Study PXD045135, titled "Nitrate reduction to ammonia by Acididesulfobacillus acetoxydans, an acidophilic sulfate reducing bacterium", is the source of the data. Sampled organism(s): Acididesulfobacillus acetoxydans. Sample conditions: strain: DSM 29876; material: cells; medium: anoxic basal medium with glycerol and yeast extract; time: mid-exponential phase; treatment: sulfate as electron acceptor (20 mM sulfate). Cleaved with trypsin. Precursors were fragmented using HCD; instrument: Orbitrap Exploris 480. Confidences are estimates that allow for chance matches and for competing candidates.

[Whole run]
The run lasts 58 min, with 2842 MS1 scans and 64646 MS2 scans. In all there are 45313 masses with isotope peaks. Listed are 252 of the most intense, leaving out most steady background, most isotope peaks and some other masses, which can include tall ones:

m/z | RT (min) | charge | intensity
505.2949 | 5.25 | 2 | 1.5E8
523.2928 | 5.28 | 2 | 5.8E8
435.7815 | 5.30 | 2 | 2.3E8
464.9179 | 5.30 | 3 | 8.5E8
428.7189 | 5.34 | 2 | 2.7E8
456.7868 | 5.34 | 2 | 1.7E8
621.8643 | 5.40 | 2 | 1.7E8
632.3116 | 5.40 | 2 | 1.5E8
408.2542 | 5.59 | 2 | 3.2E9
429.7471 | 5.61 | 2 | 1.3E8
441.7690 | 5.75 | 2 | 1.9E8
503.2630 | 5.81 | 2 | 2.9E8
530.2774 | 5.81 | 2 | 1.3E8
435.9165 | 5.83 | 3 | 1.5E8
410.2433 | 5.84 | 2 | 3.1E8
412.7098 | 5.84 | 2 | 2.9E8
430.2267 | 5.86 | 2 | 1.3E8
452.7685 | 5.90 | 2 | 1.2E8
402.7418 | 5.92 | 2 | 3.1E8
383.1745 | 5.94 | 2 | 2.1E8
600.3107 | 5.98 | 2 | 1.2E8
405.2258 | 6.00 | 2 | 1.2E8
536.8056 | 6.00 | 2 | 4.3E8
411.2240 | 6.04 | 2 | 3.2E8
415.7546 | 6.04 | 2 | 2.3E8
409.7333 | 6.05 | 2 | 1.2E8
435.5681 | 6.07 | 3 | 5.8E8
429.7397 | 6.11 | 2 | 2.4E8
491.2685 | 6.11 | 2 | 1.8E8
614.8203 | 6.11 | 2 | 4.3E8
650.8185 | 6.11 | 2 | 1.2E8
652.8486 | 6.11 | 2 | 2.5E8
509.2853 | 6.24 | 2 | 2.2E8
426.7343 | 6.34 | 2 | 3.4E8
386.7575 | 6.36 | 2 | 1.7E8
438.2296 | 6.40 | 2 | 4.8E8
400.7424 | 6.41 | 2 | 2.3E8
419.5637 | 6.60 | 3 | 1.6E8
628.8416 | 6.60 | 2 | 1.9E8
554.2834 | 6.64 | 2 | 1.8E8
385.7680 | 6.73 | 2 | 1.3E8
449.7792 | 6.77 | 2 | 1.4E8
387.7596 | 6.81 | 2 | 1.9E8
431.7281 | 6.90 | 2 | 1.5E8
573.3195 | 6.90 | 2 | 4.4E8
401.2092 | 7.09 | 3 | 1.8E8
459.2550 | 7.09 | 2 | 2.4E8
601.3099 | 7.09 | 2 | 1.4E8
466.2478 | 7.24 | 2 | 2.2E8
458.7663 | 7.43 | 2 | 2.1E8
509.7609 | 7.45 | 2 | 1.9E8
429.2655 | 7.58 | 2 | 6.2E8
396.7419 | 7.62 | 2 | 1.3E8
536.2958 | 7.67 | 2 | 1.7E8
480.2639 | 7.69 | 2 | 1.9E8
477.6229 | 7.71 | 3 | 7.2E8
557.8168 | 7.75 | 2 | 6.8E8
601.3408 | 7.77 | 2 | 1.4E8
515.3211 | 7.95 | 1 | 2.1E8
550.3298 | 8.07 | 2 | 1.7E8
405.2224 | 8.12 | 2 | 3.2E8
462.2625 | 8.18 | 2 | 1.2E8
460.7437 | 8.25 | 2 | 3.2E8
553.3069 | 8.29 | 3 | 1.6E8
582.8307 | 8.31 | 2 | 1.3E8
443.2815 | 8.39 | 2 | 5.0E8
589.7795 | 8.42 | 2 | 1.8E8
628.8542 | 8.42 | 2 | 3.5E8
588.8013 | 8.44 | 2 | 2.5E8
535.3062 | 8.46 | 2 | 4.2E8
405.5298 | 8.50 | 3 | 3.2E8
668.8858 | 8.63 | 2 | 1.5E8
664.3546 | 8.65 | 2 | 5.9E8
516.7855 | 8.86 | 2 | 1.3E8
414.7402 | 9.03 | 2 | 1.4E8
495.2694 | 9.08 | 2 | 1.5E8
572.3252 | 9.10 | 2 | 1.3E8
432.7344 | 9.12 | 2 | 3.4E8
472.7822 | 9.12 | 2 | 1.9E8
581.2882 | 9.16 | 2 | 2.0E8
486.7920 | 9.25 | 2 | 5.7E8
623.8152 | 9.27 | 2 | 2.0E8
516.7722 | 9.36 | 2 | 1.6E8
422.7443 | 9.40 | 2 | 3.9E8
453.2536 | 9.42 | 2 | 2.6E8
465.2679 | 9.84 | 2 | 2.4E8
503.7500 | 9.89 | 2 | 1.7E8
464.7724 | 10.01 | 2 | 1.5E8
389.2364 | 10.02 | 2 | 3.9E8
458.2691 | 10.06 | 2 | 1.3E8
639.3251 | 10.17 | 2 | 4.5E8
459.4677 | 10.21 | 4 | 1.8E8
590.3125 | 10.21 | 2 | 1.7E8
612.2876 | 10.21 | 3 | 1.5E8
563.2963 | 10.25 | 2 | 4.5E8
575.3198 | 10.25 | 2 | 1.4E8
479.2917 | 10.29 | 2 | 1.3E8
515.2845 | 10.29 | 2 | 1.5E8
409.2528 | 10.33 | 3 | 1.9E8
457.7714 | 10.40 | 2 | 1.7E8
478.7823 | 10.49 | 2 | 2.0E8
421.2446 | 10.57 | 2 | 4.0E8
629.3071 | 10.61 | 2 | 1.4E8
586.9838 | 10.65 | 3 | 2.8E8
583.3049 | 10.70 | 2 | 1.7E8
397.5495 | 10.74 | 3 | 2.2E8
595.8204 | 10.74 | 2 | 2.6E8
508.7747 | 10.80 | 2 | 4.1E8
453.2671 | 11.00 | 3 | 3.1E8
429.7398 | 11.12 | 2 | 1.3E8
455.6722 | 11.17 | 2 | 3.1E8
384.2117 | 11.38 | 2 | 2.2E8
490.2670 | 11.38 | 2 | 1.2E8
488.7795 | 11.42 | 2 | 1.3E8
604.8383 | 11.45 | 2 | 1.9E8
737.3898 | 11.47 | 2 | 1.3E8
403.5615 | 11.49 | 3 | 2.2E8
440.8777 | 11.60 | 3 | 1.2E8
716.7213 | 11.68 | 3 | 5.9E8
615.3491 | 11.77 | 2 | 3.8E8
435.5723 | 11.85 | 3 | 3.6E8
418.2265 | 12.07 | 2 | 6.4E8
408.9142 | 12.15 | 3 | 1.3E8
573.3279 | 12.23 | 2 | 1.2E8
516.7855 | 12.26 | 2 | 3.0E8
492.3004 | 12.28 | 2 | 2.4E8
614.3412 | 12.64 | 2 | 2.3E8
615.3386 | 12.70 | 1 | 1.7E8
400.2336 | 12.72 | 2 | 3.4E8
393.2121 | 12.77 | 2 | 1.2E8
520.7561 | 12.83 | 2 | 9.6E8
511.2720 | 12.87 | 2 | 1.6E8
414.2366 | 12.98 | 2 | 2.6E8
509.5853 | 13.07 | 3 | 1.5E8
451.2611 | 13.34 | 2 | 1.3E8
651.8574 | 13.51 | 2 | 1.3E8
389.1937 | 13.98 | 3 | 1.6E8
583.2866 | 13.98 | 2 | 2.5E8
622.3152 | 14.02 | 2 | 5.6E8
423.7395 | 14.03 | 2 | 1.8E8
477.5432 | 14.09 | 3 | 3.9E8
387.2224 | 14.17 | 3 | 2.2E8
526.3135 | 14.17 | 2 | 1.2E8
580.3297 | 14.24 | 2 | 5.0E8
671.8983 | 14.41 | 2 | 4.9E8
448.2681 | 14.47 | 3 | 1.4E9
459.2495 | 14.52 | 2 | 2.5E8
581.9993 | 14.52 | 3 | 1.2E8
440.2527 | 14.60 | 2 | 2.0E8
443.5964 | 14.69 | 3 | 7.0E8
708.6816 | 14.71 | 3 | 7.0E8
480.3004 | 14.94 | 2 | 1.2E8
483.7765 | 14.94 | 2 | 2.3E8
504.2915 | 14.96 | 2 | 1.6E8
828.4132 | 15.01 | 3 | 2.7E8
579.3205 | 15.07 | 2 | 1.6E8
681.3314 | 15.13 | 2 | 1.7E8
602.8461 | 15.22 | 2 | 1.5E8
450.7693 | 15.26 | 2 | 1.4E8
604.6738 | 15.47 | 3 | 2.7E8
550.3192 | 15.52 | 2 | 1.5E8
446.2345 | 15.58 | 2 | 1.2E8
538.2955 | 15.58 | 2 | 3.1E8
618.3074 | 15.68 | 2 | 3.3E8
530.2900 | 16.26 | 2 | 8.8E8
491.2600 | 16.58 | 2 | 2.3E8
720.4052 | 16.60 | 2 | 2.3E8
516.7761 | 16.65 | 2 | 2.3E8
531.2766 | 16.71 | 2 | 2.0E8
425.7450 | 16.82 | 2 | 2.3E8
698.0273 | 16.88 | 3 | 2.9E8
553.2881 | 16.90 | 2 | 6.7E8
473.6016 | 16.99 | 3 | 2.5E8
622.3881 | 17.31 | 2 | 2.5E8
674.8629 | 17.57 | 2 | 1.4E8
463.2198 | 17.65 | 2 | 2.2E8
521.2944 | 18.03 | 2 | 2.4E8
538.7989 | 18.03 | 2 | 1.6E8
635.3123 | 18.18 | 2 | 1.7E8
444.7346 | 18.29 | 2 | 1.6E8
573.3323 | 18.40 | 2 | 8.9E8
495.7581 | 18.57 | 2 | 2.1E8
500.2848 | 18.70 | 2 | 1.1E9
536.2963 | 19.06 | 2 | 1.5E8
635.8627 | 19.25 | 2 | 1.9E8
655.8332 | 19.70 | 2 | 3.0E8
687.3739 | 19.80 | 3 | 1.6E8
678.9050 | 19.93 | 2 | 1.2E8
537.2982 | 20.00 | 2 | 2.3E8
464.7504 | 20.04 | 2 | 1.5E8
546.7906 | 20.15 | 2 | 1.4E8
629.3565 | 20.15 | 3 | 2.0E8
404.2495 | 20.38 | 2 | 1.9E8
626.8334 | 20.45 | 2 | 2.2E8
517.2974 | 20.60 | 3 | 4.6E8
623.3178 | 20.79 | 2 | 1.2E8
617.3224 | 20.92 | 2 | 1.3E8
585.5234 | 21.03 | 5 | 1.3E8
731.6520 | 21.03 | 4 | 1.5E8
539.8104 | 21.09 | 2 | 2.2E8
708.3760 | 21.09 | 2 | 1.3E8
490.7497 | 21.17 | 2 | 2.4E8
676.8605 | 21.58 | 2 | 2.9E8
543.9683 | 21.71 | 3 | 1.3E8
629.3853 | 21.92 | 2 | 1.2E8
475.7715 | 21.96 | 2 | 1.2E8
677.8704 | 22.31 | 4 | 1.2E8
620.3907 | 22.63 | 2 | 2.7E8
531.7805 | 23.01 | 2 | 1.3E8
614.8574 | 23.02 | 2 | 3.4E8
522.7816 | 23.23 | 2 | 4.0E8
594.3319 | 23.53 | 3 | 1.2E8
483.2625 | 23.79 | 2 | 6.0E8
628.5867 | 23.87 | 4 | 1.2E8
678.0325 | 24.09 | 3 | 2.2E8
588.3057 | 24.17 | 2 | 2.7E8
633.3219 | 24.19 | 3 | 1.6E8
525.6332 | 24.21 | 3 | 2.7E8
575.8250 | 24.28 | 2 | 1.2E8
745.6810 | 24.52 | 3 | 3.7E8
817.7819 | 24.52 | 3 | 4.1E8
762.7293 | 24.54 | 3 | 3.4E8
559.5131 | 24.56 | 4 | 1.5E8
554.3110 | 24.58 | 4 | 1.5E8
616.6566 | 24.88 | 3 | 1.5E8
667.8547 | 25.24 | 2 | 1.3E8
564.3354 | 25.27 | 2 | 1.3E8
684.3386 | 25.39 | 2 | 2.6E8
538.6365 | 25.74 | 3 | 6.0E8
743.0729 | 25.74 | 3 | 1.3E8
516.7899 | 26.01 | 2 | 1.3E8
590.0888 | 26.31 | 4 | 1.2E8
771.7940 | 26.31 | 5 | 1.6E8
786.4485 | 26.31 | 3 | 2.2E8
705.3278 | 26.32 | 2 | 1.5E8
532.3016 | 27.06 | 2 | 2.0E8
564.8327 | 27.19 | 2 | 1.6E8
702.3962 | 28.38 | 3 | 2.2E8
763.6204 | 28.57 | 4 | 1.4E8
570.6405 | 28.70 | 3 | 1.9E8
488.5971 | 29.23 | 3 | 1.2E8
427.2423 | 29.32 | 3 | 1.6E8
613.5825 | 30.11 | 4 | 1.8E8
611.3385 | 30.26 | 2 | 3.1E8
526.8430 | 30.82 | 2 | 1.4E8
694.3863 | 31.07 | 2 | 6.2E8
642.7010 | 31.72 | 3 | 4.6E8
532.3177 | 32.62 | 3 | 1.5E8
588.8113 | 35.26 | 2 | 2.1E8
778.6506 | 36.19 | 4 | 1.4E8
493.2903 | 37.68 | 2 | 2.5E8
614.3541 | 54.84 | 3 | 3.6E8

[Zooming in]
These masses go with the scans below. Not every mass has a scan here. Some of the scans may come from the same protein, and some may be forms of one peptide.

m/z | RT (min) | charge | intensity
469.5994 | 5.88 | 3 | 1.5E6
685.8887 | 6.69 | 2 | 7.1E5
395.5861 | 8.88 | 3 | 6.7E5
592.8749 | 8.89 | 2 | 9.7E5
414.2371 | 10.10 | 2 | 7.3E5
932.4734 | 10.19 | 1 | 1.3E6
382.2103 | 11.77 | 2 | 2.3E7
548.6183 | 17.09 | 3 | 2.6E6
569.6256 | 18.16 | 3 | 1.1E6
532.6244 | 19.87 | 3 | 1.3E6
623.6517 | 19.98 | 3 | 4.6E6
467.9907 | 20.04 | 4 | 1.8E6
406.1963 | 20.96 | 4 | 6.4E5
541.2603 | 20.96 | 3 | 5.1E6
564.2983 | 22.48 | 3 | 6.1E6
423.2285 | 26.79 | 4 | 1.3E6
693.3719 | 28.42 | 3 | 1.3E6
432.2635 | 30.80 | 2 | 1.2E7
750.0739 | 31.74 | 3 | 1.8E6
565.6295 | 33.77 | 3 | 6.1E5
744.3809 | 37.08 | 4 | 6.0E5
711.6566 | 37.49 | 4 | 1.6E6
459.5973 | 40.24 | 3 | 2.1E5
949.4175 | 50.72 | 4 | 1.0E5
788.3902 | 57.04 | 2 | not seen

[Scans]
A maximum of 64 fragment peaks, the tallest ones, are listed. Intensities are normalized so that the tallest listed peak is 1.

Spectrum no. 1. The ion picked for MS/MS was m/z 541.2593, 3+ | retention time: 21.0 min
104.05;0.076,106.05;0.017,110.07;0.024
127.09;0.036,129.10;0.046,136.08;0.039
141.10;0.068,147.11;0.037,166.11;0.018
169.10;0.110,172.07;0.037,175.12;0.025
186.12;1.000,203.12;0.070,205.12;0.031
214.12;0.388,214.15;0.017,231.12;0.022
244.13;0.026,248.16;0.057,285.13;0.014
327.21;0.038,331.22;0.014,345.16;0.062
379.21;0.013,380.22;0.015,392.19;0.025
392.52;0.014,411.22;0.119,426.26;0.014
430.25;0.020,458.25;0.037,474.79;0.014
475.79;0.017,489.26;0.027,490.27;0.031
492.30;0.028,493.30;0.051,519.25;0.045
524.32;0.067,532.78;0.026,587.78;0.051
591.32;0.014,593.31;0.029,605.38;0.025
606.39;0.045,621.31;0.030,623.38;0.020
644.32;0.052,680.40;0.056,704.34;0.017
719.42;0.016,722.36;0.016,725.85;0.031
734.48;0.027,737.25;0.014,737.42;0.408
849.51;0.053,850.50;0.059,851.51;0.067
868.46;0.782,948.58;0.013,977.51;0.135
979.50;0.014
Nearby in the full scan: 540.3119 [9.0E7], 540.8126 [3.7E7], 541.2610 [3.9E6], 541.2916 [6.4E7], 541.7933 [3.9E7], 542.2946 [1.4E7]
Marked peaks: imm. M = 104.05, y10++ = 644.32, y9++ = 587.78, y8++ = 519.25, imm. Y = 136.08, b2 = 172.07, y11++ = 725.85, y1 = 175.12, imm. H = 110.07, y2++ = 166.11, y2 = 331.22
ID: GNYLHFMESPDRR [high, 90%]
Protein: Oligopeptidase F (DEACI_1797, A0A8S0WN92)
Another precursor seems to contribute: NVMGGVLYTK (2+, m/z 541.29): y1 = 147.11, b2 = 214.12, y2 = 248.16, b3 = 345.16, y3 = 411.22, y4 = 524.32, y5 = 623.38, y6 = 680.40, y7 = 737.42, y8 = 868.46

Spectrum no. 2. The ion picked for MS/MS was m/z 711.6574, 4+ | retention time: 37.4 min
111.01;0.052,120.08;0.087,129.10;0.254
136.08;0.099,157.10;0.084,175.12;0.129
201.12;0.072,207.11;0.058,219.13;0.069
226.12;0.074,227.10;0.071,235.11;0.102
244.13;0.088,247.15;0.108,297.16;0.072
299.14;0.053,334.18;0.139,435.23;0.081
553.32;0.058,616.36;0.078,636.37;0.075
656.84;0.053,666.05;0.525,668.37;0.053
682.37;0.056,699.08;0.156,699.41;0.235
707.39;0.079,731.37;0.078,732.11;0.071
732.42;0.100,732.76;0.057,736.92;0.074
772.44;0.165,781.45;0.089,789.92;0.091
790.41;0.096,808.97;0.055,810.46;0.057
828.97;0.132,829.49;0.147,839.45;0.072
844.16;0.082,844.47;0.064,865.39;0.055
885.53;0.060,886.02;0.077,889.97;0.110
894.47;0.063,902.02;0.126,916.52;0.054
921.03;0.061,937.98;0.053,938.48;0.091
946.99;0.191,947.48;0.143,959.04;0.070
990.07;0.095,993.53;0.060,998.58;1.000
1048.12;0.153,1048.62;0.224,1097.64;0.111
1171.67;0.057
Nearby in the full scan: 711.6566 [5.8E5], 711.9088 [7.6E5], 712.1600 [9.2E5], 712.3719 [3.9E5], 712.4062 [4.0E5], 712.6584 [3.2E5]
Marked peaks: y16++ = 998.58, y16+++ = 666.05, a2 = 129.10, y17+++ iso1 = 699.41, y17++ iso1 = 1048.62, y12++ = 772.44, y17+++ = 699.08, y17++ = 1048.12, internal SFV = 334.18, y13++ = 828.97, y1 = 175.12, y18++ = 1097.64, internal FV = 247.15, internal SF = 235.11, y16-NH3++ = 990.07, b3 = 244.13, imm. F = 120.08, b2 = 157.10, internal TSFV = 435.23, prec-NH3++++ = 707.39, b8-H2O = 731.37, b3-H2O = 226.12, y11++ = 736.92, b4-H2O = 297.16, internal PE = 227.10, y18+++ = 732.11, y14++ = 885.53, internal SF-CO = 207.11
ID: VGSATSFVVPELLALEPKRFEELRR [high, 90%]
Protein: Oligopeptidase F (DEACI_1797, A0A8S0WN92)

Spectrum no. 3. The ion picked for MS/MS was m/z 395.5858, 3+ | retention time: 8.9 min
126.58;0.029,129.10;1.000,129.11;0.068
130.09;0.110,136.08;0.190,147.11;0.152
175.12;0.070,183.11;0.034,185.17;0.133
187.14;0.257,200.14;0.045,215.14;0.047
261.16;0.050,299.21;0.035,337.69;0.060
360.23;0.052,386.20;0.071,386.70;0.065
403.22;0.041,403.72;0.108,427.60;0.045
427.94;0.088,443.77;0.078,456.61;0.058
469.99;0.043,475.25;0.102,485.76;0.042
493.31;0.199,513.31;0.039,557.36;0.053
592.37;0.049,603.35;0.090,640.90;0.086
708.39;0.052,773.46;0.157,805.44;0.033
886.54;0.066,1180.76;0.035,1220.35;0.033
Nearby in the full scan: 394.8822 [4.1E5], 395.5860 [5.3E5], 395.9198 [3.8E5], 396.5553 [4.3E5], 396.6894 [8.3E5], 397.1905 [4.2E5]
Marked peaks: y1-H2O = 129.10, y9++ = 493.31, y7 = 773.46, y1 = 147.11, y1-NH3 = 130.09, y4 = 475.25, y5 = 603.35, y8++ = 443.77, y8 = 886.54, y10++ = 557.36, y3 = 360.23, y2 = 261.16, b2 = 200.14, b3 = 299.21, b2-NH3 = 183.11
ID: AKVLGIKDVNK [very high, 99%]
Protein: Fructose-1,6-bisphosphatase (DEACI_0376, A0A8S0W6D3)

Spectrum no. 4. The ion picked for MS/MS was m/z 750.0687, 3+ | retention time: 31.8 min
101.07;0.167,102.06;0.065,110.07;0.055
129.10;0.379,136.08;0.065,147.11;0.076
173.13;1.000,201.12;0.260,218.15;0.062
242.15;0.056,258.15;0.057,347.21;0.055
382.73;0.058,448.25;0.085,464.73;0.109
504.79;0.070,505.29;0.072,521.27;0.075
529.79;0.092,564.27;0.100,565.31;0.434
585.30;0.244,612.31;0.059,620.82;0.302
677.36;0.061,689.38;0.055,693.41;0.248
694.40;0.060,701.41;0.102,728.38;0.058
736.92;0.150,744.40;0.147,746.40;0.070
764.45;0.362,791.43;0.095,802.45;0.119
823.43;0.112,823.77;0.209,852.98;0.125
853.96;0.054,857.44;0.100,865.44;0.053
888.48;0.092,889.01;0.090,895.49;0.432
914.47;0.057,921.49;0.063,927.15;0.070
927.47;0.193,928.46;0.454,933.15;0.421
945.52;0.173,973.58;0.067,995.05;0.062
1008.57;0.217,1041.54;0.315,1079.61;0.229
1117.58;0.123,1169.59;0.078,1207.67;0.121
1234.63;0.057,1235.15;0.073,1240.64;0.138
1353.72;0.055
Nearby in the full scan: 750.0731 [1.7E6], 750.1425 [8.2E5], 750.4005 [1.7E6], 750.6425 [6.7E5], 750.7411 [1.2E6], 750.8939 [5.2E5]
Marked peaks: b9 = 928.46, y5 = 565.31, y8 = 895.49, y7 = 764.45, b10 = 1041.54, b12++ = 620.82, y6 = 693.41, b11++ = 585.30, y10 = 1079.61, y9 = 1008.57, imm. Q = 101.07, prec-NH3+++ = 744.40, b12 = 1240.64, y11 = 1207.67, b9++ = 464.73, y8++ = 448.25, b11 = 1169.59, b10++ = 521.27, internal KGYR = 505.29, y9++ = 504.79, imm. E = 102.06, imm. Y = 136.08, b13++ = 677.36, b12-NH3++ = 612.31, b7 = 728.38, y7++ = 382.73, internal IQ = 242.15, y6++ = 347.21, b13 = 1353.72, y16++ = 853.96
ID: LNGTRADEAIQALMAKGYRIG [very high, 99%]
Protein: CBS domain protein (DEACI_0430, A0A8S0WVR3)

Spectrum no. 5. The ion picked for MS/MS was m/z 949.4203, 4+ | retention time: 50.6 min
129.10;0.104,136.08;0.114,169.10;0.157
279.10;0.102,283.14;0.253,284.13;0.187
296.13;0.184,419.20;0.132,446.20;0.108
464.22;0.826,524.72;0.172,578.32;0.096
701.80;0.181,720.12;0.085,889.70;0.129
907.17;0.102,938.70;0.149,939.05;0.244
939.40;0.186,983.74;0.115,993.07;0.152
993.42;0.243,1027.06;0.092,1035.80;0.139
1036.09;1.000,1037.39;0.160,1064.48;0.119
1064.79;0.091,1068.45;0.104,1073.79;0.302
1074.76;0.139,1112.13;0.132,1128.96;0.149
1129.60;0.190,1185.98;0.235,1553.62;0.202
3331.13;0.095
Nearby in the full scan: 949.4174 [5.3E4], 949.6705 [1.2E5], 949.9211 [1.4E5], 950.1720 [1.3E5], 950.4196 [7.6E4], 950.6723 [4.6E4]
Marked peaks: -
ID: unidentified

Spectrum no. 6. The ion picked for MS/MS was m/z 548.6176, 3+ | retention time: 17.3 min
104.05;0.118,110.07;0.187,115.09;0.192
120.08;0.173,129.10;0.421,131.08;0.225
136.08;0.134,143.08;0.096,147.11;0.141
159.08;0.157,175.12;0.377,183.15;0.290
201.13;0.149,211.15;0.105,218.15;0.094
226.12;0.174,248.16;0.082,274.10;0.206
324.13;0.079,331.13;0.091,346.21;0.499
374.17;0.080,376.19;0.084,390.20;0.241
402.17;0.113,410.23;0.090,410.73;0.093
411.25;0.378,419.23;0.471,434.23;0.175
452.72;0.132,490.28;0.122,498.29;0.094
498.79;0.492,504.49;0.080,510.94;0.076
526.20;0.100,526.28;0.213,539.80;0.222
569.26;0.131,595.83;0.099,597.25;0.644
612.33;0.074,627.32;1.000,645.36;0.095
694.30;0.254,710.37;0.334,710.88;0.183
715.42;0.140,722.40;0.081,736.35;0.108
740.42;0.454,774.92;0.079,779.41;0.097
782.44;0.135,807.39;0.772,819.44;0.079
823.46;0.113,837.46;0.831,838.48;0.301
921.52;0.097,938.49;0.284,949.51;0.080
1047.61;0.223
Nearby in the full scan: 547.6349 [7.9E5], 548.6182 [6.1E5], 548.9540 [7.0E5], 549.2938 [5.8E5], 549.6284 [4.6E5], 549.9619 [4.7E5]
Marked peaks: y5 = 627.32, y7 = 837.46, b8 = 807.39, b6 = 597.25, y7++ = 419.23, y6 = 740.42, y3 = 411.25, y1 = 175.12, internal PL-CO = 183.15, b7 = 694.30, y9 = 1047.61, y4 = 526.28, a2 = 115.09, imm. H = 110.07, b9++ = 452.72, a6 = 569.26, imm. M = 104.05, internal PL = 211.15, b2 = 143.08, y7-H2O++ iso1 = 410.73, y7-H2O++ = 410.23, y6-H2O = 722.40, internal DHA = 324.13
ID: AAMDHAPLPLTDHVR [very high, 99%]
Protein: Glycosyl transferase, family 1 (DEACI_0547, A0A8S0Y250)
Another precursor seems to contribute: SADIYLGETK (2+, m/z 548.78): y1 = 147.11, b2 = 159.08, y2 = 248.16, b3 = 274.10, y4 = 434.23, y6 = 710.37, y7 = 823.46, y8 = 938.49

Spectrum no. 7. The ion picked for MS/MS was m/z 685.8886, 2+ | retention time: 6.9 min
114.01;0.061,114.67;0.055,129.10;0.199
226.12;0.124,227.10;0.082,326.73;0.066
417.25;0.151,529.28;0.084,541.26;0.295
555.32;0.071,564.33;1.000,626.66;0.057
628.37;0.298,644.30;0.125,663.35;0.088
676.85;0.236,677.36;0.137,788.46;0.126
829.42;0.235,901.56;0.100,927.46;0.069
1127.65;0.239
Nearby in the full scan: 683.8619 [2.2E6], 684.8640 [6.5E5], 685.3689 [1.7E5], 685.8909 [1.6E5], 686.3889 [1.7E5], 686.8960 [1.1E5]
Marked peaks: y9++ = 564.33, y10++ = 628.37, y9 = 1127.65, y3 = 417.25, y6 = 788.46, b2-H2O = 226.12, y7 = 901.56, b2-NH3 = 227.10, y9-H2O++ = 555.32
ID: DKPEIKKDLER [very high, 99%]
Protein: ABC transporter (DEACI_0431, A0A8S0WE29)

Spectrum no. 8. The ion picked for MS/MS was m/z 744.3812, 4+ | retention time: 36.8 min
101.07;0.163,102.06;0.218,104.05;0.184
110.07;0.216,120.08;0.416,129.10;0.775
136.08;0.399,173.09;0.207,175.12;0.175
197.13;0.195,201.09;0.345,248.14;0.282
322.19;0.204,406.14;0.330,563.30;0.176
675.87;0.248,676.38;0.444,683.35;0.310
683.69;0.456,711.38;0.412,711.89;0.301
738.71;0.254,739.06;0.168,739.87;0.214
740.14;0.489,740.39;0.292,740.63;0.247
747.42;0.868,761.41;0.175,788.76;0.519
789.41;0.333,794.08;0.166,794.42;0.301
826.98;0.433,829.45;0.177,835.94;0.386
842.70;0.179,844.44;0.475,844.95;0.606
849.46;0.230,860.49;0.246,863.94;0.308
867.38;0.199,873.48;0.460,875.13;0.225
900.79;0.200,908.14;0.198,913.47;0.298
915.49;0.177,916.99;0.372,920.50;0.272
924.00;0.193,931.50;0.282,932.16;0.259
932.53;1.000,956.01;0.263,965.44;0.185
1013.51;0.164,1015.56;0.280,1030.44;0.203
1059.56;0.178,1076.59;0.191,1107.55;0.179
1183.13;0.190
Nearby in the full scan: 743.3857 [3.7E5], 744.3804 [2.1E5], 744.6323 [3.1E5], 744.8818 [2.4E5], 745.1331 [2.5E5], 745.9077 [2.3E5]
Marked peaks: y6 = 747.42, y1-H2O = 129.10, y15++ iso1 = 844.95, y21+++ = 788.76, prec-NH3++++ = 740.14, y15++ = 844.44, y5 = 676.38, imm. F = 120.08, y15-NH3++ = 835.94, b3-NH3 = 406.14, prec-NH3++++ iso1 = 740.39, a2 = 248.14, y7 = 860.49, imm. E = 102.06, imm. H = 110.07, prec-H2O++++ = 739.87, y9 = 1076.59, imm. M = 104.05, y9-NH3 = 1059.56, y4 = 563.30, a1 = 101.07
ID: QFM(ox)STPVIMVHPNDTIADTIALMREK [moderate, 70%]; alternatively QFMSTPVIM(ox)VHPNDTIADTIALMREK [very low, 20%]
Protein: CBS domain protein (DEACI_0430, A0A8S0WVR3)

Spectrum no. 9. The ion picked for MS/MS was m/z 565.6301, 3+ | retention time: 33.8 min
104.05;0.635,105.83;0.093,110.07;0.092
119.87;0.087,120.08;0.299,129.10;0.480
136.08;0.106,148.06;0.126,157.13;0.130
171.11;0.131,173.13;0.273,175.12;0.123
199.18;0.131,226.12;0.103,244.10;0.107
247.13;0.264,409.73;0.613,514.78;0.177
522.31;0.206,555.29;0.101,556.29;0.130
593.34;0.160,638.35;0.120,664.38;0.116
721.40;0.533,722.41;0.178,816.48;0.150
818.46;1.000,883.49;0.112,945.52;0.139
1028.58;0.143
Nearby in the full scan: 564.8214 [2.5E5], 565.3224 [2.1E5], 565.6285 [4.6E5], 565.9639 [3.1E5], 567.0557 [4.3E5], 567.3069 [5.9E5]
Marked peaks: y8 = 818.46, imm. M = 104.05, y8++ = 409.73, y7 = 721.40, y4 = 522.31, y5 = 593.34, y1 = 175.12, y6 = 664.38, imm. Y = 136.08, internal PGA = 226.12
ID: MSEILATMPGAAYIAR [high, 90%]
Protein: Ketoisovalerate oxidoreductase subunit VorA (DEACI_2535, A0A8S0XY86)

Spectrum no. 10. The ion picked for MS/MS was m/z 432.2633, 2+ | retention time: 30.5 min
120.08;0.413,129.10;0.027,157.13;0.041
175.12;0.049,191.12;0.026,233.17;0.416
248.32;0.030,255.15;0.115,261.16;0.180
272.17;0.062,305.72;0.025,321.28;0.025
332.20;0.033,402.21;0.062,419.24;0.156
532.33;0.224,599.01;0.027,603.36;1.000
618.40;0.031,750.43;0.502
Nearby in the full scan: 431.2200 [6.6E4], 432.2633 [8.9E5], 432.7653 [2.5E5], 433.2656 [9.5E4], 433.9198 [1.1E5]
Marked peaks: y5 = 603.36, y6 = 750.43, a2 = 233.17, imm. F = 120.08, y4 = 532.33, b2 = 261.16, y3 = 419.24, y2-NH3 = 255.15, y2 = 272.17, y3-NH3 = 402.21, y1 = 175.12, b3 = 332.20
ID: IFAIFPR [very high, 99%]
Protein: ABC transporter (DEACI_0431, A0A8S0WE29)

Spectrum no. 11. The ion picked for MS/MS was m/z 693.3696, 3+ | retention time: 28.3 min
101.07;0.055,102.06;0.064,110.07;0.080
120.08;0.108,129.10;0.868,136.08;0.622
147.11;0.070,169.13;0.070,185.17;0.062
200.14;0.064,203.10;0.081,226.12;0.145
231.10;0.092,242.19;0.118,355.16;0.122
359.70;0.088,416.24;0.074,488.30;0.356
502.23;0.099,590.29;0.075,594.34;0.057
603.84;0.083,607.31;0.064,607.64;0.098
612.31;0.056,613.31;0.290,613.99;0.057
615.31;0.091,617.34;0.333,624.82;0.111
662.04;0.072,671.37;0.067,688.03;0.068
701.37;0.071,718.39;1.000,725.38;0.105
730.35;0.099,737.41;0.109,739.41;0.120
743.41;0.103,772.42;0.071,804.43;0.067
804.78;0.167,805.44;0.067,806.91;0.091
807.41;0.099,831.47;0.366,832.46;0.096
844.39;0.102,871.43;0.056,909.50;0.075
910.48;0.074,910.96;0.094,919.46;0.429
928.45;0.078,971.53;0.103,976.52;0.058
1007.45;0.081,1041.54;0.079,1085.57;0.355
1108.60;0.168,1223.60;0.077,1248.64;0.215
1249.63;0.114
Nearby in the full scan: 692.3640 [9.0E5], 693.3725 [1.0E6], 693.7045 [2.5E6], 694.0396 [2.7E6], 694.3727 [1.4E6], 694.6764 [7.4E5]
Relative to scan 4, the neutral mass is about 170.10 Da lighter. The peaks in common include scan 4's b9 and b10. Moved by the same mass: scan 4's y8 to 725.38 (y6 here), y10 to 909.50 (y8 here).
Marked peaks: imm. Y = 136.08, y6 = 725.38, b10 = 1041.54, b9 = 928.45, b12-NH3 = 1223.60, y8 = 909.50, a2 = 200.14, imm. E = 102.06, y5 = 594.34, b12-NH3++ = 612.31, imm. Q = 101.07
ID: LNGTRADEAIQALMAKGYR [high, 90%]
Protein: CBS domain protein (DEACI_0430, A0A8S0WVR3)
Another precursor seems to contribute: KLPQEFIDNYLTEGGARK (3+, m/z 693.70): y1 = 147.11, b2 = 242.19, y5 = 488.30, y6 = 617.34, y7 = 718.39, b6 = 743.41, y8 = 831.47, b8 = 971.53, b9 = 1085.57

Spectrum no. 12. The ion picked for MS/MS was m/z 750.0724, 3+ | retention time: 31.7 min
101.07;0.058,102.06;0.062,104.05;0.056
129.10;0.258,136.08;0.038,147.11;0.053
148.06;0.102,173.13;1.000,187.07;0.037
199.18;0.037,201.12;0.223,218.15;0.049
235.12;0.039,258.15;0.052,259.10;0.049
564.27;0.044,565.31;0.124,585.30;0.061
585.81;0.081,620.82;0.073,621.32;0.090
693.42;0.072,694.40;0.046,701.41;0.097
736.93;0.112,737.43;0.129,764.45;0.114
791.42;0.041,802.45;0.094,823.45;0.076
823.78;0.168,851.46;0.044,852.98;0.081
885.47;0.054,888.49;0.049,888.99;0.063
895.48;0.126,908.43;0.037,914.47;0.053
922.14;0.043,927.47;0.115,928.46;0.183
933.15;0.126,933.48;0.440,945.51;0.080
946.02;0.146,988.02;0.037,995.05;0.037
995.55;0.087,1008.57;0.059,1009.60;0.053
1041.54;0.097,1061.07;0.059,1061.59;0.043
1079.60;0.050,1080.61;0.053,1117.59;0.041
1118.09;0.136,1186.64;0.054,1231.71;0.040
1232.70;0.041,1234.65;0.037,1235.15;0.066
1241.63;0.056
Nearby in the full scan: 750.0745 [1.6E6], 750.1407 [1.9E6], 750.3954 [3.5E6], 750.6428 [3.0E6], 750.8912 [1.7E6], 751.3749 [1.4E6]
Same precursor as scan 4 and at about the same time. Shared peaks include that scan's b11++, b12++, y5, y6, y7, y8, y9 and y10.
Marked peaks: b9 = 928.46, y8 = 895.48, y5 = 565.31, y7 = 764.45, b10 = 1041.54, b12++ iso1 = 621.32, b11++ iso1 = 585.81, b12++ = 620.82, y6 = 693.42, imm. E = 102.06, b11++ = 585.30, y9 = 1008.57, imm. Q = 101.07, imm. M = 104.05, y10 iso1 = 1080.61, y10 = 1079.60, imm. Y = 136.08
ID: LNGTRADEAIQALMAKGYRIG [high, 90%]
Protein: CBS domain protein (DEACI_0430, A0A8S0WVR3)

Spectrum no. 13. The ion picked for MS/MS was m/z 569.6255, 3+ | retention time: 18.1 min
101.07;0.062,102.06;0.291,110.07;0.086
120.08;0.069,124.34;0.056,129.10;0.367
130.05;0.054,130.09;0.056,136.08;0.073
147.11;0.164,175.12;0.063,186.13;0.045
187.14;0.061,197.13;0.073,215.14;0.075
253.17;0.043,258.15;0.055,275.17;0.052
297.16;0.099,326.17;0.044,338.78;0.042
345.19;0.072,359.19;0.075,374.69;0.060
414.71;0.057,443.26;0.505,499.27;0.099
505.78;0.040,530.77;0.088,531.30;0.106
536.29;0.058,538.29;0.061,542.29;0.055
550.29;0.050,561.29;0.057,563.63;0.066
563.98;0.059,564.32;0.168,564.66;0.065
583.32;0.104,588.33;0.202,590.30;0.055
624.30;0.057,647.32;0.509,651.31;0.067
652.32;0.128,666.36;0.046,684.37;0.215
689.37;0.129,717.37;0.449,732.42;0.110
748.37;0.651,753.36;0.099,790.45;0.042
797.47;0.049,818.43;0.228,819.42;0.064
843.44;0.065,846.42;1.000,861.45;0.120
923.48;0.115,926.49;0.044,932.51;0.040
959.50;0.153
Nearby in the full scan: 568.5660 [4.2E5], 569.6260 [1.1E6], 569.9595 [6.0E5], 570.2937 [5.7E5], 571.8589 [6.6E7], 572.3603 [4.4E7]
Marked peaks: b7 = 846.42, y7 = 748.37, y6 = 647.32, y4 = 443.26, b6 = 717.37, y1-H2O = 129.10, imm. E = 102.06, y7-CH4SO = 684.37, b5 = 588.33, y1 = 147.11, b8 = 959.50, a6 = 689.37, y8 = 861.45, b4 = 531.30, y6-CH4SO = 583.32, internal PAQ = 297.16, b9++ = 530.77, b6++ = 359.19, internal LT = 215.14, internal LT-H2O = 197.13, imm. F = 120.08, prec-H2O+++ = 563.63, y8-H2O = 843.44, imm. Q = 101.07, internal LT-CO = 187.14, y7++ = 374.69, b11-NH3++ = 624.30, b7-H2O++ = 414.71, y1-NH3 = 130.09, y5 = 590.30, y2-NH3 = 258.15, y2 = 275.17, b10-H2O++ = 550.29, y9-CH4SO = 926.49, b2-NH3 = 253.17
ID: IRFNGEELTGM(ox)PAQK [very high, 99%]
Protein: ABC transporter (DEACI_0431, A0A8S0WE29)

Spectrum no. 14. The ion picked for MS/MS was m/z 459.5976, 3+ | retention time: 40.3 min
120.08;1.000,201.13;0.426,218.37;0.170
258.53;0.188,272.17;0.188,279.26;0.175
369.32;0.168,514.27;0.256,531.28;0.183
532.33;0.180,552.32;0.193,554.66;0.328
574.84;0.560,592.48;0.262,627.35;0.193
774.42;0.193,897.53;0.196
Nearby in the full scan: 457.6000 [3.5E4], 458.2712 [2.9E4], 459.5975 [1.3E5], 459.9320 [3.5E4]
Relative to scan 10, this peptide measures about 513.26 Da heavier. Recurring here: that scan's y2 and y4. Shifted by that mass: scan 10's b2 to 774.42 (b6 here).
Marked peaks: imm. F = 120.08, y9++ = 574.84, a2 = 201.13, b4 = 514.27, b5 = 627.35, b6 = 774.42, y2 = 272.17, y4 = 532.33
ID: DLERIFAIFPR [very high, 99%]
Protein: ABC transporter (DEACI_0431, A0A8S0WE29)

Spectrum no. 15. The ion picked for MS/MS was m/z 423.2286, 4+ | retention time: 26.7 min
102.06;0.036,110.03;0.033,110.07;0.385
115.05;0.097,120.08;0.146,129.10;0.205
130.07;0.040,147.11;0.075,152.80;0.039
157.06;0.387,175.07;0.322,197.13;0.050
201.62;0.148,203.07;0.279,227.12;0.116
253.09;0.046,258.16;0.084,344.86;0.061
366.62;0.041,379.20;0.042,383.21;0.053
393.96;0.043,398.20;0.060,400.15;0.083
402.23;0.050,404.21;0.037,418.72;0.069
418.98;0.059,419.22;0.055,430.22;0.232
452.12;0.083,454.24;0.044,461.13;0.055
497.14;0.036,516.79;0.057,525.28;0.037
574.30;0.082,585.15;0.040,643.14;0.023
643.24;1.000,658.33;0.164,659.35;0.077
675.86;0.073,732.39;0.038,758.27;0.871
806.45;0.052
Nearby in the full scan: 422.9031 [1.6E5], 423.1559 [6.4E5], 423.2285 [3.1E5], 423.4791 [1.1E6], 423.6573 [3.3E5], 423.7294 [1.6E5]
Marked peaks: imm. H = 110.07, b3 = 430.22, b5 = 658.33, y2 = 227.12, y10++ = 574.30, b11++ = 675.86, prec-H2O++++ = 418.72, y9+++ = 344.86, b6++ = 398.20, prec-NH3++++ = 418.98, y9++ = 516.79, y10+++ = 383.21, a3 = 402.23, y4 = 454.24, b12++ = 732.39, y5 = 525.28, imm. E = 102.06
ID: RSWLDHLKEANIHA [very high, 99%]
Protein: 4Fe-4S ferredoxin iron-sulfur binding domain protein (DEACI_1093, A0A8S0X421)

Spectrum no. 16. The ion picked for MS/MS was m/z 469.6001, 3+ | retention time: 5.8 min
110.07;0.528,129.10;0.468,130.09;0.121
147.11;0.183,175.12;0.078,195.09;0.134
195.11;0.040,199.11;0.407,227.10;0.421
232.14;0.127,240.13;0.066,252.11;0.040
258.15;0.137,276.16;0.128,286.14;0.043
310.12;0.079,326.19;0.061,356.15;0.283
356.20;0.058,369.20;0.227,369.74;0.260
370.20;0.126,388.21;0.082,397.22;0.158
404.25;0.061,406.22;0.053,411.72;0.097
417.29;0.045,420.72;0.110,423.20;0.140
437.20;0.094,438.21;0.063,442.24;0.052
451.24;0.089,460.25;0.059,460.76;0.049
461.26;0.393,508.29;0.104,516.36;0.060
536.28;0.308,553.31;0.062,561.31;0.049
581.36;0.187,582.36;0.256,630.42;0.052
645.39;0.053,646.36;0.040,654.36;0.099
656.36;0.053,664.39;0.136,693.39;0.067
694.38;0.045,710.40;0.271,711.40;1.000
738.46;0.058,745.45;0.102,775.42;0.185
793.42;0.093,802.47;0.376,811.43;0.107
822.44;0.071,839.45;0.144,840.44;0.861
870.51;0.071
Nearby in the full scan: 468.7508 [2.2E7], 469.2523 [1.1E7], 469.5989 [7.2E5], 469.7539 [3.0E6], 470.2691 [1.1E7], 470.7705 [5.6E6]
Marked peaks: imm. H = 110.07, y1-H2O = 129.10, y1 = 147.11, y1-NH3 = 130.09, y12++ = 654.36, y8 = 870.51, y5 = 516.36, y6 = 645.39, y10++ = 561.31, y4 = 417.29
ID: VSVHNPQEVAKAK [high, 90%]
Protein: Ketoisovalerate oxidoreductase subunit VorA (DEACI_2535, A0A8S0XY86)
Another precursor seems to contribute: HGDLLKEK (2+, m/z 470.27): b2 = 195.09, y2 = 276.16, b3 = 310.12, y3 = 404.25, b4 = 423.20, b5 = 536.28, y5 = 630.42, b6 = 664.39, y6 = 745.45, b7 = 793.42, y7 = 802.47

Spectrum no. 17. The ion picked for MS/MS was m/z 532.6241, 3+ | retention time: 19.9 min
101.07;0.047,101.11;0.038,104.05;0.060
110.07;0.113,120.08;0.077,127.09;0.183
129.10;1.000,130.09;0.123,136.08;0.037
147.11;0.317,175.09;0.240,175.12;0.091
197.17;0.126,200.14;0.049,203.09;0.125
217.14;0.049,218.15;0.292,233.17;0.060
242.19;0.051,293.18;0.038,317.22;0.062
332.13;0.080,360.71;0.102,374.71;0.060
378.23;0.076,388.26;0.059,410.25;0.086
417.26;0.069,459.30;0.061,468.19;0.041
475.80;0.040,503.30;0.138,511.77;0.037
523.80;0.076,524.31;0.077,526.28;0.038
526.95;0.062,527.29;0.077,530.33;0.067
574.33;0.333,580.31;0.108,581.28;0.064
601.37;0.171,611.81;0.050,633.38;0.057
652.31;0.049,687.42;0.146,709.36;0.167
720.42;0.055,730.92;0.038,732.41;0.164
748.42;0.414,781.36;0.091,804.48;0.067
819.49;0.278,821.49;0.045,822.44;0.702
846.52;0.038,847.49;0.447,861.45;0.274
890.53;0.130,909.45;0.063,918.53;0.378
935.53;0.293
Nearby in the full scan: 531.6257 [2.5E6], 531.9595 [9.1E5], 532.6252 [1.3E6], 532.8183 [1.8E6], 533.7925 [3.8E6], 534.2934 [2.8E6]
Marked peaks: y5 = 574.33, y6 = 687.42, y4 = 503.30, imm. H = 110.07, y1 = 175.12, b7 = 781.36, prec-NH3+++ iso1 = 527.29, b5 = 581.28, b8 = 909.45, prec-NH3+++ = 526.95, y11++ = 633.38, b6 = 652.31, imm. Q = 101.07, b4 = 468.19, imm. K = 101.11, b9++ = 511.77
ID: SNEHLAEKIASQIR [high, 90%]
Protein: BON domain protein (DEACI_2082, A0A8S0Y300)
Another precursor seems to contribute: AMEMAAAAGLK (2+, m/z 532.27): y1 = 147.11, b2 = 203.09, y3 = 317.22, b3 = 332.13, y4 = 388.26, y5 = 459.30, y6 = 530.33, y7 = 601.37, y8 = 732.41, y9 = 861.45

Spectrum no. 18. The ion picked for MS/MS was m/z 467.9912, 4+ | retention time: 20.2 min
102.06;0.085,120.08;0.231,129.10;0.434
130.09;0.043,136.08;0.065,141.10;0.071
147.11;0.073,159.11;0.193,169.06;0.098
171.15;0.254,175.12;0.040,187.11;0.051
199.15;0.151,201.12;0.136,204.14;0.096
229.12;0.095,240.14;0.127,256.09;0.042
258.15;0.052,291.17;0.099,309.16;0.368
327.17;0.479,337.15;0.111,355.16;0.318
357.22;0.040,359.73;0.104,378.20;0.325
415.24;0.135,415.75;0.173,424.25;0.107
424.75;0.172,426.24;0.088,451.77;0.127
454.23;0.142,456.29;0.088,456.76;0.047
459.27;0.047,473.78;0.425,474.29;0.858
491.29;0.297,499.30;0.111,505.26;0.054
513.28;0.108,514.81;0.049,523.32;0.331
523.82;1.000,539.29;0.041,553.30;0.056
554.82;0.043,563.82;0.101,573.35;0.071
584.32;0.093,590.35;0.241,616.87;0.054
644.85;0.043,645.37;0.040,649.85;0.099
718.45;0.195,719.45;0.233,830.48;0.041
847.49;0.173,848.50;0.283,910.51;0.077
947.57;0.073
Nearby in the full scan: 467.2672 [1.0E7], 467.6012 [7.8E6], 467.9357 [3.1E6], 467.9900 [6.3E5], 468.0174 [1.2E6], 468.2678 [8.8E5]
Marked peaks: y1-H2O = 129.10, imm. F = 120.08, b4 = 513.28, b5 = 584.32, imm. E = 102.06, y1 = 147.11, imm. Y = 136.08, y8++ = 505.26, y2-NH3 = 258.15, y1-NH3 = 130.09, y4 = 539.29
ID: VRQEAFEGLYHTYQK [high, 90%]
Protein: Oligopeptidase F (DEACI_1797, A0A8S0WN92)

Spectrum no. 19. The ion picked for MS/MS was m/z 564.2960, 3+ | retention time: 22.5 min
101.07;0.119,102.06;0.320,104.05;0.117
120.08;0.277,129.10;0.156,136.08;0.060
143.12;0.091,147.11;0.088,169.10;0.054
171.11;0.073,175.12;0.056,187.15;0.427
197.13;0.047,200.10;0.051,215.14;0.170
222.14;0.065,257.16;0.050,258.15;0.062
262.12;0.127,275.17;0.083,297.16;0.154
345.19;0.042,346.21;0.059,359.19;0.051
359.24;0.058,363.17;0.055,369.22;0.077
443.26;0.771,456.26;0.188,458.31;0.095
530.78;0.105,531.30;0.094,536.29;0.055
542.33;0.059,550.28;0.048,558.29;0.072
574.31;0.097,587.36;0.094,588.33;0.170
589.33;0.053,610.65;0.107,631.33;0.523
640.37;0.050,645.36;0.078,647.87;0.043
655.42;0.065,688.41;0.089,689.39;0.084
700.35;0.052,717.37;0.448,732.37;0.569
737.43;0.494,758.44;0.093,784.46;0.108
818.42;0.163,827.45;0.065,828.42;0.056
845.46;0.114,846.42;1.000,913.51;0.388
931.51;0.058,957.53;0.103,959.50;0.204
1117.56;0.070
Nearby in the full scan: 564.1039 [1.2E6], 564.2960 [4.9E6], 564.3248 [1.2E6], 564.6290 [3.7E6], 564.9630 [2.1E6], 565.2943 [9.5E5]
Relative to scan 13, the neutral mass is about 15.99 Da lighter. The peaks in common include that scan's b6, b6++, b7, b8, b9++, y1, y2 and y4. Shifted by that mass: that scan's y5 to 574.31, y6 to 631.33, y7 to 732.37, y8 to 845.46.
Marked peaks: b7 = 846.42, y4 = 443.26, y7 = 732.37, y6 = 631.33, b6 = 717.37, imm. E = 102.06, imm. F = 120.08, b8 = 959.50, b5 = 588.33, a7 = 818.42, y1-H2O = 129.10, internal PAQ = 297.16, internal FN = 262.12, imm. Q = 101.07, imm. M = 104.05, y8 = 845.46, b9++ = 530.78, y5 = 574.31, b4 = 531.30, y1 = 147.11, y2 = 275.17, prec-H2O+++ = 558.29, b10 = 1117.56, y4++ = 222.14, y8-H2O = 827.45, y2-NH3 = 258.15, y3 = 346.21, a8 = 931.51, internal PA = 169.10, b6-NH3 = 700.35, b6++ = 359.19, internal AQ = 200.10, y2-H2O = 257.16, b10-H2O++ = 550.28
ID: IRFNGEELTGMPAQK [very high, 99%]
Protein: ABC transporter (DEACI_0431, A0A8S0WE29)
Another precursor seems to contribute: TIEEIVAAGPK (2+, m/z 564.32): b2 = 215.14, y6 = 542.33, y7 = 655.42, y8 = 784.46, y9 = 913.51

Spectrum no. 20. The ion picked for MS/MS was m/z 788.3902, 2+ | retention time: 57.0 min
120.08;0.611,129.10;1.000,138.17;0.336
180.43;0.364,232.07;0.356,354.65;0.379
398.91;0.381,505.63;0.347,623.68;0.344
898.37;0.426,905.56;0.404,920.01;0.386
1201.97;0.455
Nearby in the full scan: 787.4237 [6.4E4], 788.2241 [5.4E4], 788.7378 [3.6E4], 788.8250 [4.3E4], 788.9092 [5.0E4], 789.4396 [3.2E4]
Marked peaks: -
ID: none found

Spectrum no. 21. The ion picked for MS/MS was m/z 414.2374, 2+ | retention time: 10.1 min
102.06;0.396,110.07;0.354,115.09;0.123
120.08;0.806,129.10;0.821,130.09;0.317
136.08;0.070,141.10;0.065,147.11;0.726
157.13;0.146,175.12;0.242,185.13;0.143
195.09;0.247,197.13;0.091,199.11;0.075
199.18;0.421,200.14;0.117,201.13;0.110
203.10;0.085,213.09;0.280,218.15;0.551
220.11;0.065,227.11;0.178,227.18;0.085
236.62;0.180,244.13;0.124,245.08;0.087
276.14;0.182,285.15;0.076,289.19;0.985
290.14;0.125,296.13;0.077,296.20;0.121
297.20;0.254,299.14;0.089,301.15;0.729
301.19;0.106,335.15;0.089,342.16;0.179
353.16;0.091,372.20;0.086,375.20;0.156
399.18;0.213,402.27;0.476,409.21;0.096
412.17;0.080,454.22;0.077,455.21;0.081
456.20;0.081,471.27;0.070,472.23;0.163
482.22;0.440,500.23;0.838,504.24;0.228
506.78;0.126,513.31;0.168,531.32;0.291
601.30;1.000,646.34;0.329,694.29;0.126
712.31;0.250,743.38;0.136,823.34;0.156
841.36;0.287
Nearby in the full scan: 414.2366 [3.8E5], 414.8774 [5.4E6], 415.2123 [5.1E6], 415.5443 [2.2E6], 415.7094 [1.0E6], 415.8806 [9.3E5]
Marked peaks: y5 = 601.30, y5++ = 301.15, a2 = 199.18, imm. E = 102.06, y1 = 175.12, y4 = 504.24, y3 = 375.20, b2 = 227.18
ID: LIPEAER [moderate, 80%]
Protein: Oligopeptidase F (DEACI_1797, A0A8S0WN92), if the peptide is right

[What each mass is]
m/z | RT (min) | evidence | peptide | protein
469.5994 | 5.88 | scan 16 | VSVHNPQEVAKAK | Ketoisovalerate oxidoreductase subunit VorA (A0A8S0XY86)
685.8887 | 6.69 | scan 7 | DKPEIKKDLER | ABC transporter (A0A8S0WE29)
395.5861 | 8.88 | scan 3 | AKVLGIKDVNK | Fructose-1,6-bisphosphatase (A0A8S0W6D3)
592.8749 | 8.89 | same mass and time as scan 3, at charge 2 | AKVLGIKDVNK | Fructose-1,6-bisphosphatase (A0A8S0W6D3)
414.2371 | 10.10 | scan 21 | LIPEAER (uncertain) | Oligopeptidase F (A0A8S0WN92), if the peptide is right
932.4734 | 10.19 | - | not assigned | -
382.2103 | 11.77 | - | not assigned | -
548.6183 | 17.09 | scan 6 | AAMDHAPLPLTDHVR | Glycosyl transferase, family 1 (A0A8S0Y250)
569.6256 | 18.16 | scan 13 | IRFNGEELTGM(ox)PAQK | ABC transporter (A0A8S0WE29)
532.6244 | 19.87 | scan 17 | SNEHLAEKIASQIR | BON domain protein (A0A8S0Y300)
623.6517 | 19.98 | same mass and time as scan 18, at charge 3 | VRQEAFEGLYHTYQK | Oligopeptidase F (A0A8S0WN92)
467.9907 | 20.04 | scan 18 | VRQEAFEGLYHTYQK | Oligopeptidase F (A0A8S0WN92)
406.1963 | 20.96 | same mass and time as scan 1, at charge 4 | GNYLHFMESPDRR | Oligopeptidase F (A0A8S0WN92)
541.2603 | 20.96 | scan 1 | GNYLHFMESPDRR | Oligopeptidase F (A0A8S0WN92)
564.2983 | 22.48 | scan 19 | IRFNGEELTGMPAQK | ABC transporter (A0A8S0WE29)
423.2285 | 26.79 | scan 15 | RSWLDHLKEANIHA | 4Fe-4S ferredoxin iron-sulfur binding domain protein (A0A8S0X421)
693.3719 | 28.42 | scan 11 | LNGTRADEAIQALMAKGYR | CBS domain protein (A0A8S0WVR3)
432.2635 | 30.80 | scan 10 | IFAIFPR | ABC transporter (A0A8S0WE29)
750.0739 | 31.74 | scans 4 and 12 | LNGTRADEAIQALMAKGYRIG | CBS domain protein (A0A8S0WVR3)
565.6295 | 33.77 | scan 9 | MSEILATMPGAAYIAR | Ketoisovalerate oxidoreductase subunit VorA (A0A8S0XY86)
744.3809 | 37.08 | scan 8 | QFM(ox)STPVIMVHPNDTIADTIALMREK (site uncertain) | CBS domain protein (A0A8S0WVR3)
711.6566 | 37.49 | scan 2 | VGSATSFVVPELLALEPKRFEELRR | Oligopeptidase F (A0A8S0WN92)
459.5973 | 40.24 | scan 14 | DLERIFAIFPR | ABC transporter (A0A8S0WE29)
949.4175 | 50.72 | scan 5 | not assigned | -
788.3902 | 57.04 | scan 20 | not assigned | -

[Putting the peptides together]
- Scans 1, 2 and 18: 3 peptides of Oligopeptidase F (DEACI_1797, A0A8S0WN92). These scans cover residues 106-130 and 200-227 of its 603 residues. Scan 21 may belong here too.
- Scans 4, 8, 11 and 12: 3 peptides of CBS domain protein (DEACI_0430, A0A8S0WVR3). These scans cover residues 5-30 and 187-207 of its 207 residues.
- Scans 7, 10, 13, 14 and 19: 4 peptides of ABC transporter (DEACI_0431, A0A8S0WE29). These scans cover residues 58-72 and 106-123 of its 234 residues.
- Scans 9 and 16: 2 peptides of Ketoisovalerate oxidoreductase subunit VorA (DEACI_2535, A0A8S0XY86). These scans cover residues 160-188 of its 249 residues.